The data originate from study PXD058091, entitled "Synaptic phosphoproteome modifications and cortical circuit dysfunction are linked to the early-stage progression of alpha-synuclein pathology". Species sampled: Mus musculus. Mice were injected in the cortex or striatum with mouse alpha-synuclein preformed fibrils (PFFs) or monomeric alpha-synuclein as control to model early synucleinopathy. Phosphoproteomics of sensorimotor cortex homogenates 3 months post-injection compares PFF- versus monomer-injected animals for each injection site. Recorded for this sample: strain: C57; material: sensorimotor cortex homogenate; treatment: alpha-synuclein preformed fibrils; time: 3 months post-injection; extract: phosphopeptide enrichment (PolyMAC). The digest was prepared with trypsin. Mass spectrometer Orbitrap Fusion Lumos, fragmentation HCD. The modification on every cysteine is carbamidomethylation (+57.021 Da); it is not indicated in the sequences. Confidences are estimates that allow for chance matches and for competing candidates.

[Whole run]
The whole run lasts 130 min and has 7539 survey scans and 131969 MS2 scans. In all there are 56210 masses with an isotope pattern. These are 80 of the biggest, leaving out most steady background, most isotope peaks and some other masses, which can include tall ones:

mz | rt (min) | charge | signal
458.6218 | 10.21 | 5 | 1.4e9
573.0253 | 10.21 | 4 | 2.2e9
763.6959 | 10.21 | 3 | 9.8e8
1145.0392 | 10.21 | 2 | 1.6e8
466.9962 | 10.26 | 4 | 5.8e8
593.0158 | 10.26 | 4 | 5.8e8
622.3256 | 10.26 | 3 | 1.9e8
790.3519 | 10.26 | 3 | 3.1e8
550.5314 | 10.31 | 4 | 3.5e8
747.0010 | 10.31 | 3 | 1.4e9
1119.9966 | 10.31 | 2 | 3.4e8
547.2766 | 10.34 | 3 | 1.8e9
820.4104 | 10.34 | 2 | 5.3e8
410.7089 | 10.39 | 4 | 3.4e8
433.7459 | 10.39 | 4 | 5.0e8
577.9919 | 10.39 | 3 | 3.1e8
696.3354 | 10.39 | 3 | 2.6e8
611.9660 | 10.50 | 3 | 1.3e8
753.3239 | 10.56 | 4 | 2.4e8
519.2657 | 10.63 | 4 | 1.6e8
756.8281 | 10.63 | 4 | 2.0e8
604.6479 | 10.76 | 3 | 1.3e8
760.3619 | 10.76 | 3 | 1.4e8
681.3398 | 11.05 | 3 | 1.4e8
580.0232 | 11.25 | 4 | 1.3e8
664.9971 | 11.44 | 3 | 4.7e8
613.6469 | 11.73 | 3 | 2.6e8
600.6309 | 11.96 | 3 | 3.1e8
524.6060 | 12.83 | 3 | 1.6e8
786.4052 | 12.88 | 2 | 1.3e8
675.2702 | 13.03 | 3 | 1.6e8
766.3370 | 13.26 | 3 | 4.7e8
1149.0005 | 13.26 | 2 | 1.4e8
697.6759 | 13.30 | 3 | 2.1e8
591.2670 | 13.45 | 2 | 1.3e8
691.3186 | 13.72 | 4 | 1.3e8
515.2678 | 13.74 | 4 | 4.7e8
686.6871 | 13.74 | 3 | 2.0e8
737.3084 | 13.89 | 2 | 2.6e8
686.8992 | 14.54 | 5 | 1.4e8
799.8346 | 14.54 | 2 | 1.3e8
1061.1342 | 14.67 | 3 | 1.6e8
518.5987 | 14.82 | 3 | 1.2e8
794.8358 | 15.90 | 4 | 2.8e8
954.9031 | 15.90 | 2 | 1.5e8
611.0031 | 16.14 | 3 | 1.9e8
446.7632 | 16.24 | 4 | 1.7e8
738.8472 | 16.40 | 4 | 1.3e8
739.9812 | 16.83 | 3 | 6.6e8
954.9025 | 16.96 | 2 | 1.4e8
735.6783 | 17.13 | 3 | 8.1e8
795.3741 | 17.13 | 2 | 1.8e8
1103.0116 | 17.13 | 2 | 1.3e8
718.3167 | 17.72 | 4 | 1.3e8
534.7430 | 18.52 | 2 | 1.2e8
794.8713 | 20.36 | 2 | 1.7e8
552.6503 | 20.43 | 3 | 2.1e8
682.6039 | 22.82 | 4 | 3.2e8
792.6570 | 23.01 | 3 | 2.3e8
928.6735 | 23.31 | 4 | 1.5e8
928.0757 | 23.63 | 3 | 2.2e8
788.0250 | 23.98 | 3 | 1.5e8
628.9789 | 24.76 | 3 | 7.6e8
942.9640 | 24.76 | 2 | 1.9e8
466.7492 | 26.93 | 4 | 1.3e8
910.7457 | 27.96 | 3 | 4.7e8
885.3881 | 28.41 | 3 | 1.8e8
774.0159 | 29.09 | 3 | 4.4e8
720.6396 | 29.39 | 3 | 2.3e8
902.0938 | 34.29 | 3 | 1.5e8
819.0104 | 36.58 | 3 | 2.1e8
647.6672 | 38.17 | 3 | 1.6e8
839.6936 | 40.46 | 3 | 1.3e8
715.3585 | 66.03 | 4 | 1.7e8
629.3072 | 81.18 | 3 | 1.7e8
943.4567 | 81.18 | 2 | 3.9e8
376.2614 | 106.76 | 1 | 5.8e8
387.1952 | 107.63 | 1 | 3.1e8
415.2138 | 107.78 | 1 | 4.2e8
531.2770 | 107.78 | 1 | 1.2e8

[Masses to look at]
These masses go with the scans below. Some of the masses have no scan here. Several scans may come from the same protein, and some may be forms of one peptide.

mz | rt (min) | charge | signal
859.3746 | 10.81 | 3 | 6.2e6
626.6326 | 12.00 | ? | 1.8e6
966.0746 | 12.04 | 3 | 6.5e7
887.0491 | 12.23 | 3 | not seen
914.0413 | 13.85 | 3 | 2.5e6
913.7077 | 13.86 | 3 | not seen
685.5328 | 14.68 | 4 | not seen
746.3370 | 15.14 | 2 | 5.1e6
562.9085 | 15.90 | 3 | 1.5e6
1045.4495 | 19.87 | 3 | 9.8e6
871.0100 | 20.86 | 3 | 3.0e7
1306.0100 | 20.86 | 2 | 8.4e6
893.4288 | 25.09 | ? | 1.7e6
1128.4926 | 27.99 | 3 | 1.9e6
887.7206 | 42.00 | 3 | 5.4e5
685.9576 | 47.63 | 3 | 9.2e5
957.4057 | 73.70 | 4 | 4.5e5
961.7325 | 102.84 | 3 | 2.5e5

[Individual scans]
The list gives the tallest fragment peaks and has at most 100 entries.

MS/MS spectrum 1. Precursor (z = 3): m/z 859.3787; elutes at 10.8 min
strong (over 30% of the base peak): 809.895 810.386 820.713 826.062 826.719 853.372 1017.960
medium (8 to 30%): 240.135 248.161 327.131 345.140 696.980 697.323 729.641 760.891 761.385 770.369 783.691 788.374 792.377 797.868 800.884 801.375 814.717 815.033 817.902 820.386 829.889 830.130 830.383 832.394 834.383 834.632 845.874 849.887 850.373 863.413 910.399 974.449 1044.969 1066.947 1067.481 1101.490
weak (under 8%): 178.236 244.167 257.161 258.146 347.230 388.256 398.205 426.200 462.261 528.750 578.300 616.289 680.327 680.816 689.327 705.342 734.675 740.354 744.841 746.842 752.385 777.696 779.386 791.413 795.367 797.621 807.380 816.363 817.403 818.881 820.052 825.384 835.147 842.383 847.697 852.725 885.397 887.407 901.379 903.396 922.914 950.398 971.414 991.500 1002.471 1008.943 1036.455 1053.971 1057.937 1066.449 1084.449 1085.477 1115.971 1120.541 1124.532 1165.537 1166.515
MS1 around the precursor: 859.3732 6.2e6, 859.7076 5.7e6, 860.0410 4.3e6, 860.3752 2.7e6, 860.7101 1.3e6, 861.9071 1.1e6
Ion assignments: 248.161 y2 | 327.131 b3-18 | 345.140 b3 | 347.230 y3 | 426.200 b4-18 | 462.261 y4 | 616.289 y11-18^2 | 680.327 y12-18^2 | 680.816 y12-17^2 | 689.327 y12^2 | 705.342 y6 | 746.842 y13^2 | 770.369 b7-18 | 788.374 b7 | 792.377 y7 | 826.719 parent-98^3 | 845.874 y15-98^2 | 853.372 parent-18^3 | 863.413 y8 | 885.397 b8-18 | 887.407 b16-98^2 | 903.396 b8 | 910.399 y16-98^2 | 974.449 y17-98^2 | 991.500 y9 | 1008.943 b18-98^2 | 1017.960 y18-98^2 | 1057.937 b18^2 | 1066.449 b19-98^2 | 1066.947 y18^2 | 1067.481 y19-98^2 | 1101.490 b10-98 | 1115.971 b20-98^2 | 1120.541 y10 | 1124.532 y20-98^2 | 1166.515 b21-98^2
Assignment: ETNVSKEDT[Phospho]DQEEKASNEDVTK - good
Protein: PC4 and SFRS1-interacting protein (Psip1, Q99JF8)

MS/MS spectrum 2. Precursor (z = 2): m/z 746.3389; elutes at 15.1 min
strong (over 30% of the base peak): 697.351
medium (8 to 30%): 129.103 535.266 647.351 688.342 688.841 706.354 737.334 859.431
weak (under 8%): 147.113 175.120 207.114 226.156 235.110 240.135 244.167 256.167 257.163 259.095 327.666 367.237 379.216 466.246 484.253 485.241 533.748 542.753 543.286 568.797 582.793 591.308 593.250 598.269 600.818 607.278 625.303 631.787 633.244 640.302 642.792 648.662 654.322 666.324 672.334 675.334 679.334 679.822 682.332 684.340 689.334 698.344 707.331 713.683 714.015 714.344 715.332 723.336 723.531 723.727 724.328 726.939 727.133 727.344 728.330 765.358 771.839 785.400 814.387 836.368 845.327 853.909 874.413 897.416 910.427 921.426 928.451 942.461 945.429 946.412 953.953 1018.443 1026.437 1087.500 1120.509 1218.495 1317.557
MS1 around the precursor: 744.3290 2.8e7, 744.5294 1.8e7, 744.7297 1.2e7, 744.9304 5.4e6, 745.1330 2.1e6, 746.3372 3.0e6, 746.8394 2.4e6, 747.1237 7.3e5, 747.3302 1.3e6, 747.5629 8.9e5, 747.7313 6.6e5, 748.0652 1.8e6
Ion assignments: 175.120 y1 | 257.163 y2-17 | 466.246 b4 | 535.266 b5-98 | 543.286 y5-17 | 591.308 y11-98^2 | 631.787 y11-17^2 | 633.244 b5 | 640.302 y11^2 | 647.351 y6 | 697.351 parent-98^2 | 737.334 parent-18^2 | 845.327 b7 | 859.431 y8 | 928.451 y9-98 | 1026.437 y9 | 1120.509 b11-98 | 1218.495 b11 | 1317.557 b12
Assignment: [Gln->pyro-Glu]-QTPRS[Phospho]PDSTANVR - firm
Protein: SLIT-ROBO Rho GTPase-activating protein 2 (Srgap2, Q91Z67)

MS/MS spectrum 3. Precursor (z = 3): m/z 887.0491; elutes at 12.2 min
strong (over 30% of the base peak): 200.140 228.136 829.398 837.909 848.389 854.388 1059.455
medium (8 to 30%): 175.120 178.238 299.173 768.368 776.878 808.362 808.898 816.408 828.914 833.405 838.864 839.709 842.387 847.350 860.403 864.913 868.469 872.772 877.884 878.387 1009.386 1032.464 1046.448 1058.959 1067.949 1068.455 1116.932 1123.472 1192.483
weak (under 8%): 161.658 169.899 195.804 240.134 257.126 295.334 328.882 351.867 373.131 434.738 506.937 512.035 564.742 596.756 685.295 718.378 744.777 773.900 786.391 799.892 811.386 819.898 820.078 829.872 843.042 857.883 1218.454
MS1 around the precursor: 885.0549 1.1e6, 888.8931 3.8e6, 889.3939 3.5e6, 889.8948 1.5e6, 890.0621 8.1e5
Ion assignments: 200.140 a2 | 228.136 b2 | 299.173 b3 | 596.756 y10^2 | 718.378 y6 | 744.777 y12^2 | 833.405 y7 | 847.350 b16-18^2 | 854.388 parent-98^3 | 1067.949 y20-98^2 | 1068.455 y20-98^2+i
Assignment: NLAKPGVTSTSDS[Phospho]EDEDDQEGEKK - tentative; or NLAKPGVTSTS[Phospho]DSEDEDDQEGEKK - speculative; or NLAKPGVTST[Phospho]SDSEDEDDQEGEKK - speculative
Protein: PC4 and SFRS1-interacting protein (Psip1, Q99JF8)

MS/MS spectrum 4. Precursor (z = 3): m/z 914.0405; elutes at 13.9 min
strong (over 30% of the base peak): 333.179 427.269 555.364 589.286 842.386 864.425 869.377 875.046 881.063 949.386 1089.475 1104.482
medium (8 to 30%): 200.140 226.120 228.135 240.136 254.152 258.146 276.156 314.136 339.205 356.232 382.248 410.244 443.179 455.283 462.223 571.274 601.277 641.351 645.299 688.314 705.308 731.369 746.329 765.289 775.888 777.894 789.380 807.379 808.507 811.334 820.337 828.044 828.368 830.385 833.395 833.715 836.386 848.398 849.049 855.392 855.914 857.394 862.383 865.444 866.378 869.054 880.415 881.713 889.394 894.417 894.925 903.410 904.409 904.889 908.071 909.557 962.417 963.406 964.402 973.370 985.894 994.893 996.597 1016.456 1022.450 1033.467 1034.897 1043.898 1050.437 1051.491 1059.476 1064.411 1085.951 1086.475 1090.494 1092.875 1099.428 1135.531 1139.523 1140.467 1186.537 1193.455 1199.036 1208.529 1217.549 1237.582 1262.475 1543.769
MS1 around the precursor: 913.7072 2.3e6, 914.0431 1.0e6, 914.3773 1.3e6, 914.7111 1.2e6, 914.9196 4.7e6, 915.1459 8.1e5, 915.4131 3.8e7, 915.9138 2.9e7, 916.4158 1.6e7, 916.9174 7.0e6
Ion assignments: 226.120 b2-17 | 254.152 PGV internal | 258.146 y2-18 | 276.156 y2 | 333.179 y3 | 339.205 b3-17 | 356.232 b3 | 382.248 KPGV internal | 410.244 b4-17 | 427.269 b4 | 455.283 b9^2 | 462.223 y4 | 555.364 b5 | 641.351 b13-98^2 | 705.308 y6 | 789.380 b15-98^2 | 808.507 b8 | 820.337 y7 | 909.557 b9 | 949.386 y8 | 996.597 b10 | 1043.898 y19-98^2 | 1064.411 y9 | 1092.875 y19^2 | 1193.455 y10 | 1262.475 y11-98
Assignment: KNLAKPGVTSTS[Phospho]DS[Phospho]EDEDDQEGEK as its M+1 isotope - tentative; or KNLAKPGVTST[Phospho]SDS[Phospho]EDEDDQEGEK as its M+1 isotope - speculative; or KNLAKPGVTS[Phospho]TSDS[Phospho]EDEDDQEGEK as its M+1 isotope - speculative
Protein: PC4 and SFRS1-interacting protein (Psip1, Q99JF8)

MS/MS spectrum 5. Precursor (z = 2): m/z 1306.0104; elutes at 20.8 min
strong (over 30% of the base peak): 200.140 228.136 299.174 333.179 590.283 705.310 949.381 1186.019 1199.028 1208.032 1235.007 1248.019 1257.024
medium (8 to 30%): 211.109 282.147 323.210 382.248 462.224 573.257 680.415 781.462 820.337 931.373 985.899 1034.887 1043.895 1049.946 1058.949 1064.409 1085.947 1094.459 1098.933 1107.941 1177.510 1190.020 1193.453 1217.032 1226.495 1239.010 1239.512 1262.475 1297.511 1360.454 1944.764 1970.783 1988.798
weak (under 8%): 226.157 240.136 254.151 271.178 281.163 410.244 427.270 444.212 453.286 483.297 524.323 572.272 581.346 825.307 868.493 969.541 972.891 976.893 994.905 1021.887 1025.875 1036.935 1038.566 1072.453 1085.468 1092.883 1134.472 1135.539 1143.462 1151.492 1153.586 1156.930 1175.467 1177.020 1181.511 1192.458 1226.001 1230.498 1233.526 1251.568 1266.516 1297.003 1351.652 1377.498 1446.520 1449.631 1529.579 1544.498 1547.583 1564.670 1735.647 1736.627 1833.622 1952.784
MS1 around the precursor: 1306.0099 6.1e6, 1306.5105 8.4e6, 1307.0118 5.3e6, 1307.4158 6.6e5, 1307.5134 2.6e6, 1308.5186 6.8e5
Ion assignments: 200.140 a2 | 211.109 b2-17 | 226.157 KP internal | 228.136 b2 | 254.151 PGV internal | 271.178 a3 | 281.163 b3-18 | 282.147 b3-17 | 299.174 b3 | 333.179 y3 | 382.248 KPGV internal | 410.244 b4-17 | 427.270 b4 | 444.212 y4-18 | 462.224 y4 | 524.323 b5 | 572.272 y5-18 | 573.257 y5-17 | 581.346 b6 | 590.283 y5 | 680.415 b7 | 705.310 y6 | 781.462 b8 | 820.337 y7 | 868.493 b9 | 931.373 y8-18 | 949.381 y8 | 969.541 b10 | 1038.566 b11-98 | 1043.895 y19-98^2 | 1064.409 y9 | 1092.883 y19^2 | 1107.941 y20-98^2 | 1143.462 y21-98^2 | 1153.586 b12-98 | 1156.930 y20^2 | 1192.458 y21^2 | 1193.453 y10 | 1251.568 b12 | 1257.024 parent-98^2 | 1262.475 y11-98 | 1297.003 parent-18^2 | 1360.454 y11 | 1377.498 y12-98 | 1449.631 b14-98 | 1544.498 y13-98 | 1564.670 b15-98 | 1833.622 y16-98
Assignment: NLAKPGVTSTS[Phospho]DS[Phospho]EDEDDQEGEK - firm
Protein: PC4 and SFRS1-interacting protein (Psip1, Q99JF8)

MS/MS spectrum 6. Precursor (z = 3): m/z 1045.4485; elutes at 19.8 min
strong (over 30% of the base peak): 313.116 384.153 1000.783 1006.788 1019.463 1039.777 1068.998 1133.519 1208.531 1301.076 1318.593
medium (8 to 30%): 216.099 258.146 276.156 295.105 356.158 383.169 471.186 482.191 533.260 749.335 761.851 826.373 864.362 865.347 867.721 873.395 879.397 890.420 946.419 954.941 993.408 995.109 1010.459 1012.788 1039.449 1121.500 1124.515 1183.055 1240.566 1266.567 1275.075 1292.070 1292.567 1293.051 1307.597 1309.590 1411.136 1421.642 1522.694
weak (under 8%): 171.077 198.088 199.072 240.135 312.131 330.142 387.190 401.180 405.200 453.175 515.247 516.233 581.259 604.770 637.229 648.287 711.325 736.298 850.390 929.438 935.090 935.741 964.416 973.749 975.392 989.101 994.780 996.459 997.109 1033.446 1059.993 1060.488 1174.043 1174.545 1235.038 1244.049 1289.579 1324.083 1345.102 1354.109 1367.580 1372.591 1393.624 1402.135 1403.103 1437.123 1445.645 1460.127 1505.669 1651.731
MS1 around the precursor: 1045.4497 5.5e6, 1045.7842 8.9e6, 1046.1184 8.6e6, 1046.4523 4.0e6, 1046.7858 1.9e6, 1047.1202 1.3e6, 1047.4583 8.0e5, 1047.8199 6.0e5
Ion assignments: 198.088 b2-18 | 199.072 b2-17 | 216.099 b2 | 258.146 y2-18 | 276.156 y2 | 312.131 b3-18 | 313.116 b3-17 | 330.142 b3 | 383.169 b4-18 | 384.153 b4-17 | 387.190 y3-18 | 401.180 b4 | 405.200 y3 | 471.186 b5-17 | 515.247 y4-18 | 516.233 y4-17 | 533.260 y4 | 604.770 y10^2 | 648.287 y5 | 711.325 y12^2 | 749.335 y6 | 761.851 y13^2 | 826.373 y14^2 | 864.362 y7 | 890.420 y15^2 | 935.741 y24^3 | 954.941 y16^2 | 973.749 y25^3 | 975.392 y8-18 | 993.408 y8 | 1010.459 y17-18^2 | 1012.788 parent-98^3 | 1019.463 y17^2 | 1039.449 parent-18^3 | 1039.777 parent-17^3 | 1059.993 y18-18^2 | 1060.488 y18-17^2 | 1068.998 y18^2 | 1121.500 y9 | 1124.515 y19-18^2 | 1133.519 y19^2 | 1174.043 y20-18^2 | 1174.545 y20-17^2 | 1183.055 y20^2 | 1208.531 y10 | 1240.566 y21^2 | 1275.075 y22-98^2 | 1307.597 y11 | 1318.593 y23-98^2 | 1354.109 y24-98^2 | 1367.580 y23^2 | 1403.103 y24^2 | 1411.136 y25-98^2 | 1421.642 y12 | 1460.127 y25^2 | 1505.669 y13-17 | 1522.694 y13 | 1651.731 y14
Assignment: QSNASS[Phospho]DVEVEEKETNVSKEDTDQEEK - firm
Protein: PC4 and SFRS1-interacting protein (Psip1, Q99JF8)

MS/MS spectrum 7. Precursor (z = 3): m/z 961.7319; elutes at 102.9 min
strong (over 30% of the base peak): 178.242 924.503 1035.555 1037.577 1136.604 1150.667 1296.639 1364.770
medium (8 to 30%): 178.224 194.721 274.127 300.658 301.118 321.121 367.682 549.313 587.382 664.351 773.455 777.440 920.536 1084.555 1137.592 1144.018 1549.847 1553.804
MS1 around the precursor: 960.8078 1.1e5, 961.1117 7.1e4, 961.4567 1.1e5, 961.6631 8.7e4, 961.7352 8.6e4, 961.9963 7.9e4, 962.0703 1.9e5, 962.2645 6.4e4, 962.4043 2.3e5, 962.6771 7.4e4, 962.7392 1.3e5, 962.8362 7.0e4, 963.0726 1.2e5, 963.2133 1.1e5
Ion assignments: 587.382 y5 | 773.455 y6 | 920.536 y7 | 1035.555 y8 | 1136.604 y9 | 1296.639 y10 | 1553.804 y13
Assignment: [Gln->pyro-Glu]-QACS[Phospho]PCSSQSSSSGICTDFWDLLVK - tentative; or [Gln->pyro-Glu]-QACSPCSSQSSS[Phospho]SGICTDFWDLLVK - speculative; or [Gln->pyro-Glu]-QACSPCSSQSSSS[Phospho]GICTDFWDLLVK - speculative; or [Gln->pyro-Glu]-QACSPCSSQS[Phospho]SSSGICTDFWDLLVK - speculative
Protein: E3 ubiquitin-protein ligase HUWE1 (Huwe1, Q7TMY8), if the peptide is right
Likely also present: DQEGQDVLLFIDNIFR, charge 2, m/z 961.49; its peaks: 924.503 y7 | 1150.667 y9 | 1364.770 y11 | 1549.847 y13

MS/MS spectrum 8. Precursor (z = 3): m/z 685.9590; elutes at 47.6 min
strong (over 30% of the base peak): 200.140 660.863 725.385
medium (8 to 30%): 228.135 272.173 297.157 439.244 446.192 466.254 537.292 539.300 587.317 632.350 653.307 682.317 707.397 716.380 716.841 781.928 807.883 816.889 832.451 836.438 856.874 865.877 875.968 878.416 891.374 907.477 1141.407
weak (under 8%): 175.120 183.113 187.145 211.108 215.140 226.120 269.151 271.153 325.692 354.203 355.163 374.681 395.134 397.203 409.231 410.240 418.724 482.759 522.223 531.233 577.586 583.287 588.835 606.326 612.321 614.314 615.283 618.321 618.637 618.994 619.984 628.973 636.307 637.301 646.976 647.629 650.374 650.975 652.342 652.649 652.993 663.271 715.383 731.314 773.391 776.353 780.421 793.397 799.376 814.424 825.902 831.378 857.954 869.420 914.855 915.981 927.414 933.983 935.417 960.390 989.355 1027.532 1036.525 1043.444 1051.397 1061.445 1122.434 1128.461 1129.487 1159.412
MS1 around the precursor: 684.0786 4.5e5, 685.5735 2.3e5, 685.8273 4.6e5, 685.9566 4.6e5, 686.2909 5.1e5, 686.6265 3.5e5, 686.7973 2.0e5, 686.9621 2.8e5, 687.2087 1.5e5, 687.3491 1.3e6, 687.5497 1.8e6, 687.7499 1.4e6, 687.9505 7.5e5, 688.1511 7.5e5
Ion assignments: 175.120 y1 | 200.140 a2 | 211.108 b2-17 | 228.135 b2 | 269.151 y5^2 | 272.173 y2 | 297.157 b3-98 | 325.692 y6^2 | 354.203 y7^2 | 395.134 b3 | 409.231 y3 | 410.240 b4-98 | 418.724 y8^2 | 466.254 y4 | 537.292 y5 | 583.287 y11^2 | 650.374 y6 | 682.317 y13-98^2 | 707.397 y7 | 731.314 y13^2 | 836.438 y8 | 865.877 y16-98^2 | 907.477 y9 | 914.855 y16^2 | 1036.525 y10 | 1051.397 b9-98 | 1122.434 b10-98
Assignment: NIS[Phospho]LSS[Phospho]EEEAEGLAGHPR - good
Protein: Rab-like protein 6 (Rabl6, Q5U3K5)

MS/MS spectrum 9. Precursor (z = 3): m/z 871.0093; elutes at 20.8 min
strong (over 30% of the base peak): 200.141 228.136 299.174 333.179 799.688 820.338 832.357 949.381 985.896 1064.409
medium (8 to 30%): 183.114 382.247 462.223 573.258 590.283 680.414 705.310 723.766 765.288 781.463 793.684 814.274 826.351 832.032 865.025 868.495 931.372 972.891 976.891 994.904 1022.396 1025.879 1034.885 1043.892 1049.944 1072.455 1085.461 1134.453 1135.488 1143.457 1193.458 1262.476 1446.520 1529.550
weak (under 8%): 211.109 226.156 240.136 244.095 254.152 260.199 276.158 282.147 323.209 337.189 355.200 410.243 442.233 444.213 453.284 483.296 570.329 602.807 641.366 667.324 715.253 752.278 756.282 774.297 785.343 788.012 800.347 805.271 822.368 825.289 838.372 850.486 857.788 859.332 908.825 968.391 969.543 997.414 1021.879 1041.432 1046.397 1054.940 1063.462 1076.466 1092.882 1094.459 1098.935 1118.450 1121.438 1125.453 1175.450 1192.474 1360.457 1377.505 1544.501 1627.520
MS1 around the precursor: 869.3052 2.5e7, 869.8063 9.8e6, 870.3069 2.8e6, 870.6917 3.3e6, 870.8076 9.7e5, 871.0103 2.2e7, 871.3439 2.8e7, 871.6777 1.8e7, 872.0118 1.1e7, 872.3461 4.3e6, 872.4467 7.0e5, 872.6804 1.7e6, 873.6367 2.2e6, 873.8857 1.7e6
Same neutral mass as scan 5, in a different charge state and at about the same time. Recurring here: that scan's y5, y6, y7, y8, y9, y10, y11 and y19^2.
Ion assignments: 200.141 a2 | 211.109 b2-17 | 226.156 KP internal | 228.136 b2 | 244.095 DQ internal | 254.152 b5-17^2 | 276.158 y2 | 282.147 b3-17 | 299.174 b3 | 333.179 y3 | 355.200 PGVT internal | 382.247 KPGV internal | 410.243 b4-17 | 442.233 PGVTS internal | 444.213 y4-18 | 462.223 y4 | 573.258 y5-17 | 590.283 y5 | 680.414 b7 | 705.310 y6 | 781.463 b8 | 820.338 y7 | 850.486 b9-18 | 868.495 b9 | 931.372 y8-18 | 949.381 y8 | 969.543 b10 | 1043.892 y19-98^2 | 1046.397 y9-18 | 1064.409 y9 | 1092.882 y19^2 | 1143.457 y21-98^2 | 1175.450 y10-18 | 1193.458 y10 | 1262.476 y11-98 | 1360.457 y11 | 1377.505 y12-98 | 1544.501 y13-98
Assignment: NLAKPGVTSTS[Phospho]DS[Phospho]EDEDDQEGEK - good
Protein: PC4 and SFRS1-interacting protein (Psip1, Q99JF8)

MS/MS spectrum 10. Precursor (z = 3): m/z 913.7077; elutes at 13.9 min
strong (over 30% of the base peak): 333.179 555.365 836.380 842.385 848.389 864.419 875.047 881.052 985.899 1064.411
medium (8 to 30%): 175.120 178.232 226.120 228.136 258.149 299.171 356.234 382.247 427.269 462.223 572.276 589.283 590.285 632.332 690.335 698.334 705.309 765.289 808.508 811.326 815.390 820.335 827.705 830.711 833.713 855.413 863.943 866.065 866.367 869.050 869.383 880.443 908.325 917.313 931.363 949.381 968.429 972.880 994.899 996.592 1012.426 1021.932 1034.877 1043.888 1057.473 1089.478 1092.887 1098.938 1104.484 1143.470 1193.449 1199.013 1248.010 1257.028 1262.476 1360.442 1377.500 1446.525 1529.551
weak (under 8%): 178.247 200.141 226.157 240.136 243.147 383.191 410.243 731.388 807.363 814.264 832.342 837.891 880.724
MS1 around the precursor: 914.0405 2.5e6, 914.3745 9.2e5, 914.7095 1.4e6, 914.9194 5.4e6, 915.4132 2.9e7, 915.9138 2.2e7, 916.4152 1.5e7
Ion assignments: 226.120 b2-17 | 243.147 b2 | 258.149 y2-18 | 299.171 NLA internal | 333.179 y3 | 356.234 b3 | 382.247 KPGV internal | 410.243 b4-17 | 427.269 b4 | 462.223 y4 | 555.365 b5 | 572.276 y5-18 | 590.285 y5 | 690.335 b13^2 | 705.309 y6 | 808.508 b8 | 820.335 y7 | 881.052 parent-98^3 | 917.313 y16-98^2 | 931.363 y8-18 | 949.381 y8 | 996.592 b10 | 1043.888 y19-98^2 | 1064.411 y9 | 1092.887 y19^2 | 1143.470 y21-98^2 | 1193.449 y10 | 1248.010 b23-98^2 | 1257.028 y23-98^2 | 1262.476 y11-98 | 1360.442 y11 | 1377.500 y12-98
Assignment: KNLAKPGVTSTS[Phospho]DS[Phospho]EDEDDQEGEK - tentative; or KNLAKPGVTST[Phospho]SDS[Phospho]EDEDDQEGEK - speculative; or KNLAKPGVTS[Phospho]TSDS[Phospho]EDEDDQEGEK - speculative; or KNLAKPGVT[Phospho]STSDS[Phospho]EDEDDQEGEK - speculative
Protein: PC4 and SFRS1-interacting protein (Psip1, Q99JF8)

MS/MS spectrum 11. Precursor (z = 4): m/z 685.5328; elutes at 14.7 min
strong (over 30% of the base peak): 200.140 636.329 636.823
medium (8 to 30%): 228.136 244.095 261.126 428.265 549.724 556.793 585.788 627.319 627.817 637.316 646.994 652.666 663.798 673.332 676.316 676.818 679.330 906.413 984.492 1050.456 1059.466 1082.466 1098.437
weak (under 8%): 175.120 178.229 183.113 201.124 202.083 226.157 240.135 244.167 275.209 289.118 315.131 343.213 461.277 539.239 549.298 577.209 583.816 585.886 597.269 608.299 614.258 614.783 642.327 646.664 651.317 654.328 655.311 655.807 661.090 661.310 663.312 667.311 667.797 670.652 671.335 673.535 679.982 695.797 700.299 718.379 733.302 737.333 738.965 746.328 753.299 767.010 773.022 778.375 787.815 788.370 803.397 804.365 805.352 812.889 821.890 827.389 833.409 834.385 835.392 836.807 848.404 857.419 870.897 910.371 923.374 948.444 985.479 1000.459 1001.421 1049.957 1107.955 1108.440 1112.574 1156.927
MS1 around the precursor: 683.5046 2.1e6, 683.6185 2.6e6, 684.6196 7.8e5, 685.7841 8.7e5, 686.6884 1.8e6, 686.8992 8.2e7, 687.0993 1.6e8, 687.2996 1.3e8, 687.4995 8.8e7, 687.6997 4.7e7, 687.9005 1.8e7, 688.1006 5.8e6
Ion assignments: 200.140 a2 | 228.136 b2 | 240.135 y6^3 | 275.209 y2 | 461.277 y4 | 539.239 y9^2 | 695.797 y12-98^2 | 718.379 y6 | 753.299 y13-98^2 | 833.409 y7 | 836.807 y14-98^2 | 948.444 y8 | 1059.466 y9-18 | 1107.955 y20-98^2 | 1156.927 y20^2
Assignment: NLAKPGVTSTS[Phospho]DS[Phospho]EDEDDQEGEKK - tentative; or NLAKPGVTS[Phospho]TSDS[Phospho]EDEDDQEGEKK - speculative; or NLAKPGVT[Phospho]STSDS[Phospho]EDEDDQEGEKK - speculative; or NLAKPGVTST[Phospho]SDS[Phospho]EDEDDQEGEKK - speculative
Protein: PC4 and SFRS1-interacting protein (Psip1, Q99JF8), if the peptide is right

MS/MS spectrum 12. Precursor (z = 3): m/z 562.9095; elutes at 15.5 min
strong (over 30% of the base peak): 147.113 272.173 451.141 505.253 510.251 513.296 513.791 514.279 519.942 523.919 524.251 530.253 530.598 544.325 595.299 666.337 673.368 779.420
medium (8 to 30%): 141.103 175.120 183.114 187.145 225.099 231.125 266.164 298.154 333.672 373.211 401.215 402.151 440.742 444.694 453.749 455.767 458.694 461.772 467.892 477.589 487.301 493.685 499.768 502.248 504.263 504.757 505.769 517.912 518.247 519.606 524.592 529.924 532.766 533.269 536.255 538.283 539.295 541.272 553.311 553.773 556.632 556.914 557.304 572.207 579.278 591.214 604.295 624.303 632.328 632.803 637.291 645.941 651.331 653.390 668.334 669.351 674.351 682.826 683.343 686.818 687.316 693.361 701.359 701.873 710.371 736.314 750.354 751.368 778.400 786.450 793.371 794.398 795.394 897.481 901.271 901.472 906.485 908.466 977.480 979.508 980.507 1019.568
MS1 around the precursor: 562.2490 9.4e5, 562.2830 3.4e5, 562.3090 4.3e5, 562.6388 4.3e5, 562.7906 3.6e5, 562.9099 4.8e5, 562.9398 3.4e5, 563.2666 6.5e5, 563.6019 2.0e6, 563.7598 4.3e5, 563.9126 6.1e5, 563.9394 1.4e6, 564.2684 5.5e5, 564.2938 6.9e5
Ion assignments: 175.120 y1 | 225.099 b2 | 402.151 b7-98^2 | 451.141 b7^2 | 458.694 b8-98^2 | 487.301 y4 | 499.768 y9^2 | 530.253 parent-98^3 | 544.325 y5 | 572.207 b9^2 | 591.214 b5-98 | 673.368 y6 | 682.826 y12-98^2 | 786.450 y7 | 901.271 b7 | 901.472 y8
Assignment: SHCHS[Phospho]PDIEGLQAR - good
Protein: FLYWCH-type zinc finger-containing protein 1 (Flywch1, Q8CI03)

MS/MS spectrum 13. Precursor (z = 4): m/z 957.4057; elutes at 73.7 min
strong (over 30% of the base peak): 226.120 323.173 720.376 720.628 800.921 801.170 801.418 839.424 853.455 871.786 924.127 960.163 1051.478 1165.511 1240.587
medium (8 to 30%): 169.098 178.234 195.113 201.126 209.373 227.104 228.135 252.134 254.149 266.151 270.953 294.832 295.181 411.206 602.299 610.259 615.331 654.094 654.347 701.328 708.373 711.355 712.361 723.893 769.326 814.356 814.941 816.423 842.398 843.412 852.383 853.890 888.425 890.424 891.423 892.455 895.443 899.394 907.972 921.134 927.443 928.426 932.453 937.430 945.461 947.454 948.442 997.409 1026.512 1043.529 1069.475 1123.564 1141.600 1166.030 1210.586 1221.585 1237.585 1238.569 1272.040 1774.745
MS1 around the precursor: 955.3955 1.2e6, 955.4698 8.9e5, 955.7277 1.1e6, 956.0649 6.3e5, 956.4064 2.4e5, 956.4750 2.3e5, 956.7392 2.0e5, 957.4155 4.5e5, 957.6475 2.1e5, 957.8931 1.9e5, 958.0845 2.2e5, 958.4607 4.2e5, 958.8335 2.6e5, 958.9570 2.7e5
Ion assignments: 411.206 b4 | 701.328 y19^3 | 814.356 y7 | 852.383 y15^2 | 927.443 y8 | 928.426 y17-18^2 | 937.430 y17^2 | 1051.478 y19^2 | 1165.511 y22^2 | 1238.569 y11-18
Assignment: GPQQDSDS[Phospho]DDGEALGGNPMVAGFQDDVDIEDQTHGK as its M+2 isotope - speculative; or GPQQDS[Phospho]DSDDGEALGGNPMVAGFQDDVDIEDQTHGK as its M+2 isotope - speculative
Protein: Rab-like protein 6 (Rabl6, Q5U3K5), if the peptide is right

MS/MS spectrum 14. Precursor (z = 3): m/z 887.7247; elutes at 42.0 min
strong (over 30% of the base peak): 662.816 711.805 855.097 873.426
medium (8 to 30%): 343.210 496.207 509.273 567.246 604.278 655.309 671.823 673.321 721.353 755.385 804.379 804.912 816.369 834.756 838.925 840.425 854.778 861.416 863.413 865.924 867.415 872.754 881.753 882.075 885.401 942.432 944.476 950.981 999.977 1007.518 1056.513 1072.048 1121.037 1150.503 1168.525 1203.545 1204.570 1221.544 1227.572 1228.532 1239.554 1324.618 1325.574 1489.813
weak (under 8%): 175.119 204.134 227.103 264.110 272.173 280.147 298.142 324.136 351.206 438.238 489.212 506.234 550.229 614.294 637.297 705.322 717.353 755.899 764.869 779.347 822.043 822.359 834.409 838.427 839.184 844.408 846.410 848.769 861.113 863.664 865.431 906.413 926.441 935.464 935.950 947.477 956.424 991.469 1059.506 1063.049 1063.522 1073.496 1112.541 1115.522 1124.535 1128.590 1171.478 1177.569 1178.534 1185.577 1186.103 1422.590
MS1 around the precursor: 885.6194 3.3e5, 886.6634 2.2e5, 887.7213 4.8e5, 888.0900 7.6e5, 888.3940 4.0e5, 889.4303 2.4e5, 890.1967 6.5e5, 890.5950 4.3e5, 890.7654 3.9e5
Ion assignments: 204.134 y2 | 298.142 PEA internal | 351.206 y3 | 438.238 y4 | 496.207 PDGPE internal | 509.273 y5 | 567.246 PDGPEA internal | 614.294 y13-98^2 | 655.309 b8-18 | 662.816 y14-98^2 | 673.321 b8 | 711.805 y14^2 | 721.353 y7 | 861.416 y9-98 | 885.401 b10 | 942.432 b11 | 1073.496 y11-98 | 1150.503 b13-18 | 1168.525 b13 | 1171.478 y11 | 1221.544 b14-18 | 1227.572 y13-98 | 1239.554 b14 | 1324.618 y14-98 | 1325.574 y13 | 1422.590 y14
Assignment: PGTSTAGTPDGPEAPPGPDAS[Phospho]PDASFGK - good
Protein: Membrane-associated phosphatidylinositol transfer protein 1 (Pitpnm1, O35954)

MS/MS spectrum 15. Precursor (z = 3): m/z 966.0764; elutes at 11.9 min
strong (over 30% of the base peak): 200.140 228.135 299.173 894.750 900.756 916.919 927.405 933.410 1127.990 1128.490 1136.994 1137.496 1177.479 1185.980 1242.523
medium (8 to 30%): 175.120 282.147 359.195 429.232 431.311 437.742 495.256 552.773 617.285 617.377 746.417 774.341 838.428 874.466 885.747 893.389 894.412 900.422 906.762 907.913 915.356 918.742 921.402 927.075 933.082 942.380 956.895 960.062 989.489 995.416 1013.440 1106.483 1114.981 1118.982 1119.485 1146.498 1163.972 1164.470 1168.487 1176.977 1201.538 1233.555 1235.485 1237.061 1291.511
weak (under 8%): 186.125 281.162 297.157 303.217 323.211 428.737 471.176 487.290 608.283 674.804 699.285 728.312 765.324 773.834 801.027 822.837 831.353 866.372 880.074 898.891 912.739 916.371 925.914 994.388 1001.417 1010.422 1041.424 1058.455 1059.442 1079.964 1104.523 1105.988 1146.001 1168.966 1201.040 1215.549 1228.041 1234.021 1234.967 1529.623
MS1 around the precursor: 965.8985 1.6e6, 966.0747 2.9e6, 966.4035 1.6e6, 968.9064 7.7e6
Ion assignments: 175.120 y1 | 200.140 a2 | 228.135 b2 | 281.162 b3-18 | 282.147 b3-17 | 299.173 b3 | 303.217 y2 | 428.737 y7-18^2 | 429.232 y7-17^2 | 431.311 y3 | 437.742 y7^2 | 495.256 y8^2 | 552.773 y9^2 | 608.283 y10-18^2 | 617.285 y10^2 | 617.377 y5 | 674.804 y11^2 | 746.417 y6 | 773.834 y13-98^2 | 774.341 y13-98^2+i | 822.837 y13^2 | 831.353 y14-98^2 | 874.466 y7 | 915.356 y15-17^2 | 933.082 parent-98^3 | 933.410 parent-98^3+i | 960.062 parent-17^3 | 989.489 y8 | 1104.523 y9 | 1185.980 y21-98^2 | 1215.549 y10-18 | 1233.555 y10 | 1234.967 y21^2
Assignment: NLAKPGVTS[Phospho]TSDS[Phospho]EDEDDQEGEKKR as its M+1 isotope - speculative; or NLAKPGVTSTS[Phospho]DS[Phospho]EDEDDQEGEKKR as its M+1 isotope - speculative; or NLAKPGVT[Phospho]STSDS[Phospho]EDEDDQEGEKKR as its M+1 isotope - speculative; or NLAKPGVTST[Phospho]SDS[Phospho]EDEDDQEGEKKR as its M+1 isotope - speculative
Protein: PC4 and SFRS1-interacting protein (Psip1, Q99JF8)

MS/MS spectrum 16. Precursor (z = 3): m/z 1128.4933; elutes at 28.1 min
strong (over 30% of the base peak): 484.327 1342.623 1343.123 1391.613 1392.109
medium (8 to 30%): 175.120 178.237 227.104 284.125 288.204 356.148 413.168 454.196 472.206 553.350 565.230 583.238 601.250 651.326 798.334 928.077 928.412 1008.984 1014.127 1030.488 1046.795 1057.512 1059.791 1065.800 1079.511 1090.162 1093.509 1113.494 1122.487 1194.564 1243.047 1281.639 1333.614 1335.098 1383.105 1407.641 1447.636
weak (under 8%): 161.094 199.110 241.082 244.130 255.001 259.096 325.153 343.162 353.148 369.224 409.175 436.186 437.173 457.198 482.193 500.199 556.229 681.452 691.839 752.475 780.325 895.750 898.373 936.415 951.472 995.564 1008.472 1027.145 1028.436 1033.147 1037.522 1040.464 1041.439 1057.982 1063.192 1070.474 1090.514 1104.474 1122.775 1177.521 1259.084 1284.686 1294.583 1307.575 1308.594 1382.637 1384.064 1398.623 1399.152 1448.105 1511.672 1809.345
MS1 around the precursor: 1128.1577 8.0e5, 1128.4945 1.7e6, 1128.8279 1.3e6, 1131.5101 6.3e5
Ion assignments: 161.094 a2 | 175.120 y1 | 199.110 PE-28 internal | 227.104 PE internal | 241.082 EE-18 internal | 259.096 EE internal | 284.125 GPE internal | 288.204 y2 | 325.153 b4-18 | 343.162 b4 | 356.148 PEE internal | 413.168 GPEE internal | 454.196 b5-18 | 472.206 b5 | 484.327 y4 | 553.350 y5-98 | 583.238 b6-18 | 601.250 b6 | 651.326 y5 | 681.452 y6-98 | 691.839 y12^2 | 752.475 y7-98 | 898.373 b9 | 995.564 y9-98 | 1008.984 y18-98^2 | 1113.494 y19-18^2 | 1122.487 y19^2 | 1177.521 y20-18^2 | 1259.084 y22-98^2 | 1281.639 y11 | 1284.686 y12-98 | 1294.583 y23-98^2 | 1343.123 y24-98^2 | 1383.105 y24-18^2 | 1392.109 y24^2 | 1407.641 y25-98^2 | 1447.636 y25-18^2 | 1448.105 y25-17^2
Assignment: TSGPEEPAENQEETEN[Deamidated]EETSTNEAKS[Phospho]PVLR - tentative; or TSGPEEPAENQEETENEETSTNEAKS[Phospho]PVLR as its M+1 isotope - speculative; or TSGPEEPAEN[Deamidated]QEETENEETSTNEAKS[Phospho]PVLR - speculative
Protein: Endoplasmic reticulum junction formation protein lunapark (Lnpk, Q7TQ95)

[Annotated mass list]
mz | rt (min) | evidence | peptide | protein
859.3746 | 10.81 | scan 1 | ETNVSKEDT[Phospho]DQEEKASNEDVTK | Psip1
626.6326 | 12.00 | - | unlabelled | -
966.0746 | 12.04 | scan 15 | NLAKPGVTS[Phospho]TSDS[Phospho]EDEDDQEGEKKR as its M+1 isotope (site uncertain) | Psip1
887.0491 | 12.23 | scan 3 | NLAKPGVTSTSDS[Phospho]EDEDDQEGEKK (site uncertain) | Psip1
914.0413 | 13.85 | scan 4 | KNLAKPGVTSTS[Phospho]DS[Phospho]EDEDDQEGEK as its M+1 isotope (site uncertain) | Psip1
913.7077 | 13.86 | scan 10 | KNLAKPGVTSTS[Phospho]DS[Phospho]EDEDDQEGEK (site uncertain) | Psip1
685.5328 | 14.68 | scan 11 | NLAKPGVTSTS[Phospho]DS[Phospho]EDEDDQEGEKK (only a guess) | Psip1, if the peptide is right
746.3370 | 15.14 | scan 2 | [Gln->pyro-Glu]-QTPRS[Phospho]PDSTANVR | Srgap2
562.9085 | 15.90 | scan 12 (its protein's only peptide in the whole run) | SHCHS[Phospho]PDIEGLQAR | Flywch1 (rests on one peptide)
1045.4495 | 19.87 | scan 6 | QSNASS[Phospho]DVEVEEKETNVSKEDTDQEEK | Psip1
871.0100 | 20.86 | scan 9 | NLAKPGVTSTS[Phospho]DS[Phospho]EDEDDQEGEK | Psip1
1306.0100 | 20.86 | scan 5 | NLAKPGVTSTS[Phospho]DS[Phospho]EDEDDQEGEK | Psip1
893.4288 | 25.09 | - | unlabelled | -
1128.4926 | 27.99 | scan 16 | TSGPEEPAENQEETEN[Deamidated]EETSTNEAKS[Phospho]PVLR (uncertain) | Lnpk
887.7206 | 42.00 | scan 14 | PGTSTAGTPDGPEAPPGPDAS[Phospho]PDASFGK | Pitpnm1
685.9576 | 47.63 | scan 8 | NIS[Phospho]LSS[Phospho]EEEAEGLAGHPR | Rabl6
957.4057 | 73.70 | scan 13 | GPQQDSDS[Phospho]DDGEALGGNPMVAGFQDDVDIEDQTHGK as its M+2 isotope (only a guess) | Rabl6, if the peptide is right
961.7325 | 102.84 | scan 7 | [Gln->pyro-Glu]-QACS[Phospho]PCSSQSSSSGICTDFWDLLVK (only a guess) | Huwe1, if the peptide is right

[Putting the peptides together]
- Scans 1, 3, 4, 5, 6, 9, 10 and 15: 6 peptides of PC4 and SFRS1-interacting protein (Psip1, Q99JF8). These scans cover residues 101-135 and 261-286 of its 528 residues. Scan 11 may belong here too.